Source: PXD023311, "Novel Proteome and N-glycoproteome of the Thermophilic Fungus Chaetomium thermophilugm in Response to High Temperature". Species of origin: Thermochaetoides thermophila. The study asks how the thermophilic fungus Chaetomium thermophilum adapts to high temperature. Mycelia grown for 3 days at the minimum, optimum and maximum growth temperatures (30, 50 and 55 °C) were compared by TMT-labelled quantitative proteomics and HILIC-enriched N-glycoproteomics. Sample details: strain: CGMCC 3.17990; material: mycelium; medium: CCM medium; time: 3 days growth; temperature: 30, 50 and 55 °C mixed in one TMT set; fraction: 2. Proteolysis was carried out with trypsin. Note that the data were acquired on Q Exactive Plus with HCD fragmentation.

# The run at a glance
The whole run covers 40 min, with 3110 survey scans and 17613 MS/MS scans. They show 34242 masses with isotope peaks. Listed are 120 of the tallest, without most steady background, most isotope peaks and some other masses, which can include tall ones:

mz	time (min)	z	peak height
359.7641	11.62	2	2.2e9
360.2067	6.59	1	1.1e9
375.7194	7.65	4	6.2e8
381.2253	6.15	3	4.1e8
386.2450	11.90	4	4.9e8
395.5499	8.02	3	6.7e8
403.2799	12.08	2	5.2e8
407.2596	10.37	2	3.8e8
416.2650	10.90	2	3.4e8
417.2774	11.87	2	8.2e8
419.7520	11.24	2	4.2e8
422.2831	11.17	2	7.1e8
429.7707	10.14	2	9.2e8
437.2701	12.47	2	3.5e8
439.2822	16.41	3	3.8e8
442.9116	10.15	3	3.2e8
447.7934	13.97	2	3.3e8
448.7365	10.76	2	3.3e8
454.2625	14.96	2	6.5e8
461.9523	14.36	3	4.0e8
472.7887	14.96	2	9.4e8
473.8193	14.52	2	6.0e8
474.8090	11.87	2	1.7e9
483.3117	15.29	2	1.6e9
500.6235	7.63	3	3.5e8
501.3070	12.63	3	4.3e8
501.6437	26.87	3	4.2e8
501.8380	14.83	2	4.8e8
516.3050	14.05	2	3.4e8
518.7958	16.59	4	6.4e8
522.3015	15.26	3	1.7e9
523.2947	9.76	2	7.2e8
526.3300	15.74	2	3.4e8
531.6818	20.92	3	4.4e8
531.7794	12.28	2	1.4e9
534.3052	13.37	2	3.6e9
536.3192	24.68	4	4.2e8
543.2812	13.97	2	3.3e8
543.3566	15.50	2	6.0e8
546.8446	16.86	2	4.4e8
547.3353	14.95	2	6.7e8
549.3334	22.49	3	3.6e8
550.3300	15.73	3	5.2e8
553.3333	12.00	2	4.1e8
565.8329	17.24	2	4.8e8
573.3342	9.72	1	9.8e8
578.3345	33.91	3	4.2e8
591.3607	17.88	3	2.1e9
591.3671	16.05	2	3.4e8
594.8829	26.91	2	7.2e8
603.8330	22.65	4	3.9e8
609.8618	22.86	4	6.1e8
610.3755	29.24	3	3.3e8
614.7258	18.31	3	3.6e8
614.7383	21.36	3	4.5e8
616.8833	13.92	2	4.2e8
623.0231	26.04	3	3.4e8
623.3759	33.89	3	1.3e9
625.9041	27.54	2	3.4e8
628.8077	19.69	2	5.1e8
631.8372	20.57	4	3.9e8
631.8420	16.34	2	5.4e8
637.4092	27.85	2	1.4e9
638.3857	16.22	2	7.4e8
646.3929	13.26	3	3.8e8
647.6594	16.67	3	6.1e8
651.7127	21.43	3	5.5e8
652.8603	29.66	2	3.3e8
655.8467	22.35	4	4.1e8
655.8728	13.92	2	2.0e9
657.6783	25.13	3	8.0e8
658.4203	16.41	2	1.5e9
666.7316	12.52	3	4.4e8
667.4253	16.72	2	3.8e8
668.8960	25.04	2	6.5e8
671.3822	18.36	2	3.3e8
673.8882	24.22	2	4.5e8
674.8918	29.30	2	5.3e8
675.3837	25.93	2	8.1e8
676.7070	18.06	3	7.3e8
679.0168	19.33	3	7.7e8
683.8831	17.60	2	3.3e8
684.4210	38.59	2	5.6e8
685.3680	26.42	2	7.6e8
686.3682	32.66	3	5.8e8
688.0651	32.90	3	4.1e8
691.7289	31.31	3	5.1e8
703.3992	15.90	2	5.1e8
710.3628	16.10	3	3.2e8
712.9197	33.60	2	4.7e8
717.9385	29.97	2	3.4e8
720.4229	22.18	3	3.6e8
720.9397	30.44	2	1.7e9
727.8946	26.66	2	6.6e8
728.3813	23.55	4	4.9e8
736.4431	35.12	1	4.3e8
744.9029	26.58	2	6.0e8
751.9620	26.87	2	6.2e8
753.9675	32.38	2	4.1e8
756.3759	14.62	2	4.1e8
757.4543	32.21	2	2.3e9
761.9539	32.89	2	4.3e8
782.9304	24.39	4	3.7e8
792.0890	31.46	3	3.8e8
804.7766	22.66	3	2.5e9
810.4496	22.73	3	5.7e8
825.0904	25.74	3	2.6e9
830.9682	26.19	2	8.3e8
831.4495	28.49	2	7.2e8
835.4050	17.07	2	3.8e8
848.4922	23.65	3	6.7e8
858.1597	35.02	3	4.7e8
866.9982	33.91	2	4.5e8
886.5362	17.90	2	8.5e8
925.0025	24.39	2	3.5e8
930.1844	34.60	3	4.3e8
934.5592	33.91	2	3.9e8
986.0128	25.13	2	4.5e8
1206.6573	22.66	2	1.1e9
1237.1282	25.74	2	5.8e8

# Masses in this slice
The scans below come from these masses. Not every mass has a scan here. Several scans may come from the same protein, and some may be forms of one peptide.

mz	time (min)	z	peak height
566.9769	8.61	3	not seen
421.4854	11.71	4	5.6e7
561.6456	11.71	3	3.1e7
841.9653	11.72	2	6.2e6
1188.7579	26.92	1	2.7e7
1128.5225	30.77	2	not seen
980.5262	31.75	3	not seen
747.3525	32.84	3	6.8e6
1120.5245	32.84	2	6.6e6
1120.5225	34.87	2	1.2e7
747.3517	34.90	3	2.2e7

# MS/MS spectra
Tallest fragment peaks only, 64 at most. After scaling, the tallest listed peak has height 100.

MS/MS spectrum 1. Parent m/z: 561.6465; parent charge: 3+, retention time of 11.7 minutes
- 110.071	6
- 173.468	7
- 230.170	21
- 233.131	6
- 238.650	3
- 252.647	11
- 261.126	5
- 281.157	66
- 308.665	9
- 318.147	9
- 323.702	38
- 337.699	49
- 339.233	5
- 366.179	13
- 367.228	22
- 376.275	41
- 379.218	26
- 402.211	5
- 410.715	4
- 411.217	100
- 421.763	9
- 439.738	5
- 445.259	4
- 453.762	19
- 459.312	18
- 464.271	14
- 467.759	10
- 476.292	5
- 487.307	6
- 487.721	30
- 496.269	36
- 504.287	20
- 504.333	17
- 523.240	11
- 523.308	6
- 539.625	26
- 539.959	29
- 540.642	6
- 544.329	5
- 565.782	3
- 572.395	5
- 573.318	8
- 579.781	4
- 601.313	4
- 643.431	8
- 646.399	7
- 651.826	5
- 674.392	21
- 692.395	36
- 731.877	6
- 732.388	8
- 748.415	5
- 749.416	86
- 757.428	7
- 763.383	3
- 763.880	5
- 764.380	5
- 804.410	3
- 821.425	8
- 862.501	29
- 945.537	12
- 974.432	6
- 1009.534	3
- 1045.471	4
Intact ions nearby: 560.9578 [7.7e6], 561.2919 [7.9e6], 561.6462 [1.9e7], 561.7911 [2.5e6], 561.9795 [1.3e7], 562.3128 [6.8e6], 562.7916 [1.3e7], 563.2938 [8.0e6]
Peak labels: 376.275 (y1), 504.333 (y2), 692.395 (y4), 749.416 (y5), 862.501 (y6), 1009.534 (y7), 367.228 (b1), 504.287 (b2), 252.647 (b2++), 281.157 (b3++), 674.392 (b4), 337.699 (b4++), 821.425 (b5), 411.217 (b5++), 467.759 (b6++), 496.269 (b7++), 487.307 (y2-NH3), 544.329 (y3-NH3), 732.388 (y5-NH3), 945.537 (y7-CH4SO), 757.428 (b5-CH4SO), 402.211 (b5-H2O++), 339.233 (a1), 476.292 (a2), 646.399 (a4), 233.131 (int(IM(ox)-CO)), 261.126 (int(IM(ox))), 318.147 (int(GIM(ox))), 110.071 (immonium H), 230.170 (whole tag)
Rank 1: (tmt)-HHGIM(ox)IGMGQK(tmt) (99%)
From: Actin (CTHT_0062070, G0SE15, Chaetomium thermophilum)

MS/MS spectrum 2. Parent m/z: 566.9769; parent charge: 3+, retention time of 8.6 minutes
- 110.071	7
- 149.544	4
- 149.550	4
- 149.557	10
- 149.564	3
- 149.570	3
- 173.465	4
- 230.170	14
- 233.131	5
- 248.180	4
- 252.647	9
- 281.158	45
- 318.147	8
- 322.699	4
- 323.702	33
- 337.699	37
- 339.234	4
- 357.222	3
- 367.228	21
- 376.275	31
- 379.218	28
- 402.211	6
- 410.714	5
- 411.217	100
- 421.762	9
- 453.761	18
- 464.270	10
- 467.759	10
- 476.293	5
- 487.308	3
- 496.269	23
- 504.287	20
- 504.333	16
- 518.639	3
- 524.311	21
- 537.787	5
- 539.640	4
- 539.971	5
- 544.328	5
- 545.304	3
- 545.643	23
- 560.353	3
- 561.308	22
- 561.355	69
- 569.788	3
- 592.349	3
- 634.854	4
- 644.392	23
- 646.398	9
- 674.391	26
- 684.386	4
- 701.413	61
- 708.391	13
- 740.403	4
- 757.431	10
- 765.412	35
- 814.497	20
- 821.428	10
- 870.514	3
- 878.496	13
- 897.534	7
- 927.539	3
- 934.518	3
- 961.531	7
Against scan 1, this peptide measures about 15.99 Da heavier. Recurring here: that scan's b4, b4++, b5, b5++, b6++, b7++, y1 and y2. Moved by the same mass: scan 1's y4 to 708.391, y5 to 765.412, y6 to 878.496.
Peak labels: 376.275 (y1), 504.333 (y2), 561.355 (y3), 708.391 (y4), 765.412 (y5), 878.496 (y6), 367.228 (b1), 504.287 (b2), 252.647 (b2++), 561.308 (b3), 281.158 (b3++), 674.391 (b4), 337.699 (b4++), 821.428 (b5), 411.217 (b5++), 934.518 (b6), 467.759 (b6++), 496.269 (b7++), 569.788 (b8++), 487.308 (y2-NH3), 544.328 (y3-NH3), 644.392 (y4-CH4SO), 701.413 (y5-CH4SO), 814.497 (y6-CH4SO), 961.531 (y7-CH4SO), 757.431 (b5-CH4SO), 402.211 (b5-H2O++), 870.514 (b6-CH4SO), 927.539 (b7-CH4SO), 339.234 (a1), 476.293 (a2), 646.398 (a4), 545.643 (prec-CH4SO+++), 318.147 (int(GIM(ox))), 110.071 (immonium H), 230.170 (whole tag)
Rank 1: (tmt)-HHGIM(ox)IGM(ox)GQK(tmt) (99%)
From: Actin (CTHT_0062070, G0SE15, Chaetomium thermophilum)

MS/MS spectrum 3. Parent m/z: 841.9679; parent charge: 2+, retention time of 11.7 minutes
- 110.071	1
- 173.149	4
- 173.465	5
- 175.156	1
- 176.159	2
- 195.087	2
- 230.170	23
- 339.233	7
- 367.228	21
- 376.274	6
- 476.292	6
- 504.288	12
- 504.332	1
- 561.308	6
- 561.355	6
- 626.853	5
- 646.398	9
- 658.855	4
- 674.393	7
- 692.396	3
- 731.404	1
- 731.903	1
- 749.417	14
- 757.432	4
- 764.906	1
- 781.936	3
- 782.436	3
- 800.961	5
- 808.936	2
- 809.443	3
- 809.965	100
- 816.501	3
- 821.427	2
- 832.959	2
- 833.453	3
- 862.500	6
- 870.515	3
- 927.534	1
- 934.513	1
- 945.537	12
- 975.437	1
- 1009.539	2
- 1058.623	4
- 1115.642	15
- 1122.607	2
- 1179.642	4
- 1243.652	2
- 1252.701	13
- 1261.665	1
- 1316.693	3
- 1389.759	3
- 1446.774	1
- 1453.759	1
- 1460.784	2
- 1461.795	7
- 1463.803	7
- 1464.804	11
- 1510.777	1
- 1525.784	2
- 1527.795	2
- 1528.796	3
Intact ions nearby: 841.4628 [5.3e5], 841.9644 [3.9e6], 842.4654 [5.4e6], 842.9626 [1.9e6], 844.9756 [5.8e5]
Same neutral mass as scan 1, at another charge and at about the same time. Shared peaks include that scan's b4, b5, y1, y2, y4, y5, y6 and y7.
Peak labels: 376.274 (y1), 504.332 (y2), 561.355 (y3), 692.396 (y4), 749.417 (y5), 862.500 (y6), 1009.539 (y7), 1179.642 (y9), 1316.693 (y10), 658.855 (y10++), 367.228 (b1), 504.288 (b2), 561.308 (b3), 674.393 (b4), 821.427 (b5), 934.513 (b6), 945.537 (y7-CH4SO), 1058.623 (y8-CH4SO), 1115.642 (y9-CH4SO), 1252.701 (y10-CH4SO), 626.853 (y10-CH4SO++), 757.432 (b5-CH4SO), 870.515 (b6-CH4SO), 927.534 (b7-CH4SO), 1243.652 (b10-CH4SO), 339.233 (a1), 476.292 (a2), 646.398 (a4), 809.965 (prec-CH4SO++), 832.959 (prec-H2O++), 833.453 (prec-NH3++), 110.071 (immonium H), 230.170 (whole tag)
Rank 1: (tmt)-HHGIM(ox)IGMGQK(tmt) (99%)
From: Actin (CTHT_0062070, G0SE15, Chaetomium thermophilum)

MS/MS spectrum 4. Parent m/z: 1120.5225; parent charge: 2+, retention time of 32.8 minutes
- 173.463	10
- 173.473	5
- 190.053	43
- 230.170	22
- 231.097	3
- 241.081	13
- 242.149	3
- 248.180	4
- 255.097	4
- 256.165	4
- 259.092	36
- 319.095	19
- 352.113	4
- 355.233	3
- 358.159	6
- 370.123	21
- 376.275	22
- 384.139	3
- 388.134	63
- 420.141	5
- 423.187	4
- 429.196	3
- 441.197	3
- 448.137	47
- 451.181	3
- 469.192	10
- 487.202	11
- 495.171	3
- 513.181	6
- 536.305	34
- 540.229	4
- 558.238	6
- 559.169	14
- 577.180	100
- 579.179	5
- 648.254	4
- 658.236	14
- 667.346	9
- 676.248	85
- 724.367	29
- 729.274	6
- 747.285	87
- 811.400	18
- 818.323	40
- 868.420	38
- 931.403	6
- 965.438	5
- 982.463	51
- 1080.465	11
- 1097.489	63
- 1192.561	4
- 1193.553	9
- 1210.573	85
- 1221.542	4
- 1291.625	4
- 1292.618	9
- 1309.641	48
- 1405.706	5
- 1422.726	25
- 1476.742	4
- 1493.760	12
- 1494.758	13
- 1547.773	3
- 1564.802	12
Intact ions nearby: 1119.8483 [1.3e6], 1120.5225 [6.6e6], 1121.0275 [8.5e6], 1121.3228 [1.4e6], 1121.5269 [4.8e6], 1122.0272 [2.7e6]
Peak labels: 376.275 (y1), 536.305 (y2), 667.346 (y3), 724.367 (y4), 811.400 (y5), 868.420 (y6), 982.463 (y7), 1097.489 (y8), 1210.573 (y9), 1309.641 (y10), 1422.726 (y11), 1493.760 (y12), 1564.802 (y13), 190.053 (b1), 319.095 (b2), 448.137 (b3), 577.180 (b4), 676.248 (b5), 747.285 (b6), 818.323 (b7), 931.403 (b8), 965.438 (y7-NH3), 1080.465 (y8-NH3), 1192.561 (y9-H2O), 1193.553 (y9-NH3), 1291.625 (y10-H2O), 1292.618 (y10-NH3), 1405.706 (y11-NH3), 1476.742 (y12-NH3), 1547.773 (y13-NH3), 255.097 (b2-CH4SO), 384.139 (b3-CH4SO), 513.181 (b4-CH4SO), 559.169 (b4-H2O), 658.236 (b5-H2O), 729.274 (b6-H2O), 420.141 (a3), 648.254 (a5), 231.097 (int(EE-CO)), 241.081 (int(EE-H2O)), 242.149 (int(VAA)), 256.165 (int(AAL)), 259.092 (int(EE)), 355.233 (int(VAAL)), 358.159 (int(EEV)), 370.123 (int(EEE-H2O)), 388.134 (int(EEE)), 429.196 (int(EEVA)), 487.202 (int(EEEV)), 230.170 (whole tag), 1494.758 (y12 isotope)
Rank 1: (ac)-M(ox)EEEVAALVIDNGSGMC(cam)K(tmt) (99%)
From: Actin (CTHT_0062070, G0SE15, Chaetomium thermophilum)

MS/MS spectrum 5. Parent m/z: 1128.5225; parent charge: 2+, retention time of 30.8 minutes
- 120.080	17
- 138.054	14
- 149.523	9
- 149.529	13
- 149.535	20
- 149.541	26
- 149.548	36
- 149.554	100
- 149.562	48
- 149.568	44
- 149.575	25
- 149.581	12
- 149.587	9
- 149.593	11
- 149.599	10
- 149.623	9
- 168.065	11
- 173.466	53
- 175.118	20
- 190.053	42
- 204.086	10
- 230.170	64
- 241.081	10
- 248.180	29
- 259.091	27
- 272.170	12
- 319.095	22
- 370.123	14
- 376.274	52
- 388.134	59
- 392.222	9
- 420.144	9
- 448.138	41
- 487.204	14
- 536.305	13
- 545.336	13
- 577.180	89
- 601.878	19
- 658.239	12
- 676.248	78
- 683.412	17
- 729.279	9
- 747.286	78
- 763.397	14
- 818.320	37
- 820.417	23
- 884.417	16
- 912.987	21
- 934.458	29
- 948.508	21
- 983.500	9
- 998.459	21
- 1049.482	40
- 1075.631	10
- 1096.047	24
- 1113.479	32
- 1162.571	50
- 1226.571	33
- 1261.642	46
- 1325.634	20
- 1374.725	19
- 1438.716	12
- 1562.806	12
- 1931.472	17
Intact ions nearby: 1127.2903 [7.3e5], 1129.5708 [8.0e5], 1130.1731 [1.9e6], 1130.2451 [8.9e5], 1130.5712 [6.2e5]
Relative to scan 4, the neutral mass is about 16.00 Da heavier. Shared peaks include scan 4's b2, b3, b4, b5, b6, b7, y1 and y2. Shifted by that mass: scan 4's y6 to 884.417, y7 to 998.459, y8 to 1113.479, y9 to 1226.571, y10 to 1325.634.
Peak labels: 376.274 (y1), 536.305 (y2), 884.417 (y6), 998.459 (y7), 1113.479 (y8), 1226.571 (y9), 1325.634 (y10), 1438.716 (y11), 190.053 (b1), 319.095 (b2), 448.138 (b3), 577.180 (b4), 676.248 (b5), 747.286 (b6), 818.320 (b7), 763.397 (y5-CH4SO), 820.417 (y6-CH4SO), 934.458 (y7-CH4SO), 1049.482 (y8-CH4SO), 1162.571 (y9-CH4SO), 1261.642 (y10-CH4SO), 1374.725 (y11-CH4SO), 658.239 (b5-H2O), 729.279 (b6-H2O), 420.144 (a3), 370.123 (int(EEE-H2O)), 388.134 (int(EEE)), 487.204 (int(EEEV)), 230.170 (whole tag)
Rank 1: (ac)-M(ox)EEEVAALVIDNGSGM(ox)C(cam)K(tmt) (99%)
From: Actin (CTHT_0062070, G0SE15, Chaetomium thermophilum)

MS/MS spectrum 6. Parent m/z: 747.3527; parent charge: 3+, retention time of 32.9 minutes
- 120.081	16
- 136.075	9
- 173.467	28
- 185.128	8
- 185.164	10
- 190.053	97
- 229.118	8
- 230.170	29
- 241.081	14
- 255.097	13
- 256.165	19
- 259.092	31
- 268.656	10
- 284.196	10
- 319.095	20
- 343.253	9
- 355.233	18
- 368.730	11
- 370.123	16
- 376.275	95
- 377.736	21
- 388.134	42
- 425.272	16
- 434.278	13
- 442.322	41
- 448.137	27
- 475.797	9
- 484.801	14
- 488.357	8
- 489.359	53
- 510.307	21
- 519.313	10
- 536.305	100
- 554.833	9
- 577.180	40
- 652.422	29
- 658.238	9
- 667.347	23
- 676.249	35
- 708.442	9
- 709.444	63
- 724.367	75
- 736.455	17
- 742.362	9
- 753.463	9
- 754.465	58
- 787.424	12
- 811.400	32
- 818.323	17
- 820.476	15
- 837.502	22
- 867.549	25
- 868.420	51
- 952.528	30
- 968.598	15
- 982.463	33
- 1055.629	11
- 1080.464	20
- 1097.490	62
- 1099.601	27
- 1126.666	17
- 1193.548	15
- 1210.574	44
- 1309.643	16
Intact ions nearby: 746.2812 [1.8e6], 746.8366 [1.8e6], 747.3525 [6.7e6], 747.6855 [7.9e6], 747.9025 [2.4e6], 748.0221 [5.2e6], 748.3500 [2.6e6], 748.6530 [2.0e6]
Same neutral mass as scan 4, in a different charge state and at about the same time. Shared peaks include scan 4's y3, y4, y5, y6, y7, y8, y9 and y10.
Peak labels: 376.275 (y1), 536.305 (y2), 268.656 (y2++), 667.347 (y3), 724.367 (y4), 811.400 (y5), 868.420 (y6), 982.463 (y7), 1097.490 (y8), 1210.574 (y9), 1309.643 (y10), 190.053 (b1), 319.095 (b2), 448.137 (b3), 577.180 (b4), 676.249 (b5), 818.323 (b7), 1080.464 (y8-NH3), 1193.548 (y9-NH3), 255.097 (b2-CH4SO), 658.238 (b5-H2O), 185.128 (int(AL)), 229.118 (int(EV)), 241.081 (int(EE-H2O)), 256.165 (int(AAL)), 259.092 (int(EE)), 284.196 (int(ALV)), 355.233 (int(VAAL)), 370.123 (int(EEE-H2O)), 388.134 (int(EEE)), 230.170 (whole tag)
Rank 1: (ac)-M(ox)EEEVAALVIDNGSGMC(cam)K(tmt) (99%)
From: Actin (CTHT_0062070, G0SE15, Chaetomium thermophilum)

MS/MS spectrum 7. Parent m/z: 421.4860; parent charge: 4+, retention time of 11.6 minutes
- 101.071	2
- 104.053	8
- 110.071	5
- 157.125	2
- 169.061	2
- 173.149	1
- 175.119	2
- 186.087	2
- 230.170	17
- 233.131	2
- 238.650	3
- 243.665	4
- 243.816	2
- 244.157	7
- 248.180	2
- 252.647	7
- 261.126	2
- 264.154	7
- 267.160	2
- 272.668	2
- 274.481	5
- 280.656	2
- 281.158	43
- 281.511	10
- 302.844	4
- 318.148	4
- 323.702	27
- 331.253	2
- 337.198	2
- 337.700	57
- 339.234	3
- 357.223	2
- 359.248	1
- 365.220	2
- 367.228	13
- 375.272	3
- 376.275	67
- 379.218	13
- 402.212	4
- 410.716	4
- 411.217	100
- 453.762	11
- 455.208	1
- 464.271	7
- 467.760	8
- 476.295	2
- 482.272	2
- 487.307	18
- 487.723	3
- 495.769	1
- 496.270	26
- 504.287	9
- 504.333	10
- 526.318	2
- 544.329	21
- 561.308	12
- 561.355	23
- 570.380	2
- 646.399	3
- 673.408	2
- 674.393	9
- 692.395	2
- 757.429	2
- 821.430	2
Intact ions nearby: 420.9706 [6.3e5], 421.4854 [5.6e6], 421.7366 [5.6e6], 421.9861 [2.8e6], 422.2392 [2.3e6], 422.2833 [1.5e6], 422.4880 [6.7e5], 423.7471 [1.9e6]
Same neutral mass as scan 1, in a different charge state and at about the same time. The peaks in common include that scan's b4++, b5, b5++, b6++, b7++, y1, y2 and y4.
Peak labels: 376.275 (y1), 504.333 (y2), 561.355 (y3), 692.395 (y4), 367.228 (b1), 504.287 (b2), 252.647 (b2++), 561.308 (b3), 281.158 (b3++), 674.393 (b4), 337.700 (b4++), 821.430 (b5), 411.217 (b5++), 274.481 (b5+++), 467.760 (b6++), 496.270 (b7++), 359.248 (y1-NH3), 487.307 (y2-NH3), 244.157 (y2-NH3++), 544.329 (y3-NH3), 272.668 (y3-NH3++), 757.429 (b5-CH4SO), 402.212 (b5-H2O++), 339.234 (a1), 476.295 (a2), 646.399 (a4), 186.087 (int(GQ)), 233.131 (int(IM(ox)-CO)), 261.126 (int(IM(ox))), 318.148 (int(GIM(ox))), 455.208 (int(HGIM(ox))), 101.071 (immonium Q), 104.053 (immonium M), 110.071 (immonium H), 230.170 (whole tag)
Rank 1: (tmt)-HHGIM(ox)IGMGQK(tmt) (99%)
From: Actin (CTHT_0062070, G0SE15, Chaetomium thermophilum)

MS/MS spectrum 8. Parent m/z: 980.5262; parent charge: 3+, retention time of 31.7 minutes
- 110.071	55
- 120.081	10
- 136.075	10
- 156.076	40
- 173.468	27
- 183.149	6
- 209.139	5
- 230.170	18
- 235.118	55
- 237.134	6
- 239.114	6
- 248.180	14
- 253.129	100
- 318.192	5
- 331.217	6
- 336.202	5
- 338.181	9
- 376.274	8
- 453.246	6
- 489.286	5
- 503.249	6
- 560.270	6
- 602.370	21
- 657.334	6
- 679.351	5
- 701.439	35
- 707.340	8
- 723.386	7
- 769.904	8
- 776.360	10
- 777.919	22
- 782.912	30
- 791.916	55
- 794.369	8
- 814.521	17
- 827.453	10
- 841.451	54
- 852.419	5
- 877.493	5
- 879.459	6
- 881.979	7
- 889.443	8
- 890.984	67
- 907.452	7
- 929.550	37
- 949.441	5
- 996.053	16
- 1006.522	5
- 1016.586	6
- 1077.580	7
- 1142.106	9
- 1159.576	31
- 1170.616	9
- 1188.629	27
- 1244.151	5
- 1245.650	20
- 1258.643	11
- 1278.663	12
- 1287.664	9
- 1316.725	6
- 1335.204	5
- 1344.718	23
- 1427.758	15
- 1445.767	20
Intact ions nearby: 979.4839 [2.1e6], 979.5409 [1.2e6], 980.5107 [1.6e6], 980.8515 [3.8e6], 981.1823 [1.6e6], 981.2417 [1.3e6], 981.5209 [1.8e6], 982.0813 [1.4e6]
Peak labels: 156.076 (y1), 253.129 (y2), 453.246 (y4), 657.334 (y6), 949.441 (y8), 1159.576 (y10), 1258.643 (y11), 331.217 (b1), 489.286 (b3), 602.370 (b4), 701.439 (b5), 814.521 (b6), 929.550 (b7), 1016.586 (b8), 1188.629 (b10), 1245.650 (b11), 1344.718 (b12), 1445.767 (b13), 791.916 (b14++), 841.451 (b15++), 890.984 (b16++), 996.053 (b18++), 1077.580 (b19++), 1142.106 (b20++), 1170.616 (b21++), 1244.151 (b22++), 1287.664 (b23++), 235.118 (y2-H2O), 1427.758 (b13-H2O), 782.912 (b14-H2O++), 881.979 (b16-H2O++), 1278.663 (b23-H2O++), 1335.204 (b24-H2O++), 1316.725 (a12), 209.139 (int(HV-CO)), 237.134 (int(HV)), 239.114 (int(TH)), 336.202 (int(HVV)), 338.181 (int(VTH)), 503.249 (int(PIYE)), 560.270 (int(PIYEG)), 707.340 (int(PIYEGF)), 110.071 (immonium H), 120.081 (immonium F), 136.075 (immonium Y), 230.170 (whole tag)
Rank 1: (tmt)-TTGIVLDSGDGVTHVVPIYEGFSLPH (90%)
From: Actin (CTHT_0062070, G0SE15, Chaetomium thermophilum)

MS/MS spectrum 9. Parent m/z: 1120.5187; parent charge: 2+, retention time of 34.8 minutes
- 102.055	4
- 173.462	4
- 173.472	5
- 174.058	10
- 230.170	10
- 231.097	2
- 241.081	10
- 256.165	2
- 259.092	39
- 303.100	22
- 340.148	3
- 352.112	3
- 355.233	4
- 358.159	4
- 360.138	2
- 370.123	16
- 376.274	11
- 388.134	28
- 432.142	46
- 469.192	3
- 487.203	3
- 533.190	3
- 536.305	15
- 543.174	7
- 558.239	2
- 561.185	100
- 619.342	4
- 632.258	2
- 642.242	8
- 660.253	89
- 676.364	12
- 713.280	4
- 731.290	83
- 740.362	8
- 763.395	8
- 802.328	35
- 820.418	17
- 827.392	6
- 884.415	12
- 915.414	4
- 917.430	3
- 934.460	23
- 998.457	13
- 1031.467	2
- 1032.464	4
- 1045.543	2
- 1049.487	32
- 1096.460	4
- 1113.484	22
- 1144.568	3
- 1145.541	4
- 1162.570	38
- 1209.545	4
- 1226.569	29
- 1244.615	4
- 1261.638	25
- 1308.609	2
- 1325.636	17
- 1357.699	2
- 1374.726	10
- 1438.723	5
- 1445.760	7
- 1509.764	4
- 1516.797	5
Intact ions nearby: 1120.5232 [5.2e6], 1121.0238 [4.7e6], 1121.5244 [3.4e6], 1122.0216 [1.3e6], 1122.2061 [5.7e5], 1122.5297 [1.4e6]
Compared with scan 5, this peptide measures about 16.01 Da lighter. Recurring here: that scan's y1, y2, y6, y7, y8, y9, y10 and y11. Moved by the same mass: that scan's b4 to 561.185, b5 to 660.253, b6 to 731.290, b7 to 802.328.
Peak labels: 376.274 (y1), 536.305 (y2), 740.362 (y4), 827.392 (y5), 884.415 (y6), 998.457 (y7), 1113.484 (y8), 1226.569 (y9), 1325.636 (y10), 1438.723 (y11), 1509.764 (y12), 174.058 (b1), 303.100 (b2), 432.142 (b3), 561.185 (b4), 660.253 (b5), 731.290 (b6), 802.328 (b7), 915.414 (b8), 619.342 (y3-CH4SO), 676.364 (y4-CH4SO), 763.395 (y5-CH4SO), 820.418 (y6-CH4SO), 934.460 (y7-CH4SO), 1049.487 (y8-CH4SO), 1096.460 (y8-NH3), 1162.570 (y9-CH4SO), 1209.545 (y9-NH3), 1261.638 (y10-CH4SO), 1308.609 (y10-NH3), 1374.726 (y11-CH4SO), 1445.760 (y12-CH4SO), 1516.797 (y13-CH4SO), 543.174 (b4-H2O), 642.242 (b5-H2O), 713.280 (b6-H2O), 533.190 (a4), 632.258 (a5), 231.097 (int(EE-CO)), 241.081 (int(EE-H2O)), 256.165 (int(AAL)), 259.092 (int(EE)), 340.148 (int(EEV-H2O)), 355.233 (int(VAAL)), 358.159 (int(EEV)), 370.123 (int(EEE-H2O)), 388.134 (int(EEE)), 487.203 (int(EEEV)), 102.055 (immonium E), 230.170 (whole tag)
Rank 1: (ac)-MEEEVAALVIDNGSGM(ox)C(cam)K(tmt) (99%)
From: Actin (CTHT_0062070, G0SE15, Chaetomium thermophilum)

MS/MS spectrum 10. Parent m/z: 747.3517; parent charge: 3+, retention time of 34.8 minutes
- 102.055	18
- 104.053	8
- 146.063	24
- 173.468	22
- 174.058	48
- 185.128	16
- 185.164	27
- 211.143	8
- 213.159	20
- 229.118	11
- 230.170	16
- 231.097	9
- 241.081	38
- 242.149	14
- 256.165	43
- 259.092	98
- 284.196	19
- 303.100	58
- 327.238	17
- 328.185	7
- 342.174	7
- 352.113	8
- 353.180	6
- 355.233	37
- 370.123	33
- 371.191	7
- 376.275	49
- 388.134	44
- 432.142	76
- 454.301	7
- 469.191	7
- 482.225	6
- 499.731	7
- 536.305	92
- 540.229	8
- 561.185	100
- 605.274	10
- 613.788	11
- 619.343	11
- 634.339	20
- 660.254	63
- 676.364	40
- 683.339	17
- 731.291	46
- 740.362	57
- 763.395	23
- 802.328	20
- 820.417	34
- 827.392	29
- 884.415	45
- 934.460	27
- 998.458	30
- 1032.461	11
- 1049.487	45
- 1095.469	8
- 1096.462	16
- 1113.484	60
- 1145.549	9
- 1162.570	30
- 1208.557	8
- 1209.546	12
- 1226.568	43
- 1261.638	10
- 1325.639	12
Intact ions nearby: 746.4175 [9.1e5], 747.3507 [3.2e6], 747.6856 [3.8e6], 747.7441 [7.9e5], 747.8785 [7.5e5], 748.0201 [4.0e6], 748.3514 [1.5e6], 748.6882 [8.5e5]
The same neutral mass as scan 9, in a different charge state and at about the same time. The peaks in common include that scan's y2, y4, y5, y6, y7, y8, y9 and y10.
Peak labels: 376.275 (y1), 536.305 (y2), 683.339 (y3), 342.174 (y3++), 740.362 (y4), 827.392 (y5), 884.415 (y6), 998.458 (y7), 499.731 (y7++), 1113.484 (y8), 1226.568 (y9), 613.788 (y9++), 1325.639 (y10), 174.058 (b1), 303.100 (b2), 432.142 (b3), 561.185 (b4), 660.254 (b5), 731.291 (b6), 802.328 (b7), 619.343 (y3-CH4SO), 676.364 (y4-CH4SO), 763.395 (y5-CH4SO), 820.417 (y6-CH4SO), 934.460 (y7-CH4SO), 1049.487 (y8-CH4SO), 1095.469 (y8-H2O), 1096.462 (y8-NH3), 1162.570 (y9-CH4SO), 1208.557 (y9-H2O), 1209.546 (y9-NH3), 605.274 (y9-NH3++), 1261.638 (y10-CH4SO), 146.063 (a1), 185.128 (int(AL)), 185.164 (int(LV-CO)), 213.159 (int(LV)), 229.118 (int(EV)), 231.097 (int(EE-CO)), 241.081 (int(EE-H2O)), 242.149 (int(VAA)), 256.165 (int(AAL)), 259.092 (int(EE)), 284.196 (int(ALV)), 328.185 (int(VID)), 355.233 (int(VAAL)), 370.123 (int(EEE-H2O)), 371.191 (int(EVAA)), 388.134 (int(EEE)), 102.055 (immonium E), 104.053 (immonium M), 230.170 (whole tag)
Rank 1: (ac)-MEEEVAALVIDNGSGM(ox)C(cam)K(tmt) (99%)
From: Actin (CTHT_0062070, G0SE15, Chaetomium thermophilum)

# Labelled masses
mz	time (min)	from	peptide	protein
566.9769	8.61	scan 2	(tmt)-HHGIM(ox)IGM(ox)GQK(tmt)	Actin (G0SE15)
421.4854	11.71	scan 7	(tmt)-HHGIM(ox)IGMGQK(tmt)	Actin (G0SE15)
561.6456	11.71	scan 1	(tmt)-HHGIM(ox)IGMGQK(tmt)	Actin (G0SE15)
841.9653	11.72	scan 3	(tmt)-HHGIM(ox)IGMGQK(tmt)	Actin (G0SE15)
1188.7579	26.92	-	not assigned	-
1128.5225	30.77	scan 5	(ac)-M(ox)EEEVAALVIDNGSGM(ox)C(cam)K(tmt)	Actin (G0SE15)
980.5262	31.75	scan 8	(tmt)-TTGIVLDSGDGVTHVVPIYEGFSLPH	Actin (G0SE15)
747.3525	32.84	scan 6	(ac)-M(ox)EEEVAALVIDNGSGMC(cam)K(tmt)	Actin (G0SE15)
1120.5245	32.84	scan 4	(ac)-M(ox)EEEVAALVIDNGSGMC(cam)K(tmt)	Actin (G0SE15)
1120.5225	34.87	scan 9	(ac)-MEEEVAALVIDNGSGM(ox)C(cam)K(tmt)	Actin (G0SE15)
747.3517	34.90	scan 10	(ac)-MEEEVAALVIDNGSGM(ox)C(cam)K(tmt)	Actin (G0SE15)

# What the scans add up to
- Scans 1, 2, 3, 4, 5, 6, 7, 8, 9 and 10: 3 peptides of Actin (CTHT_0062070, G0SE15, Chaetomium thermophilum). These scans cover residues 1-18, 40-50 and 148-173 of its 375 residues.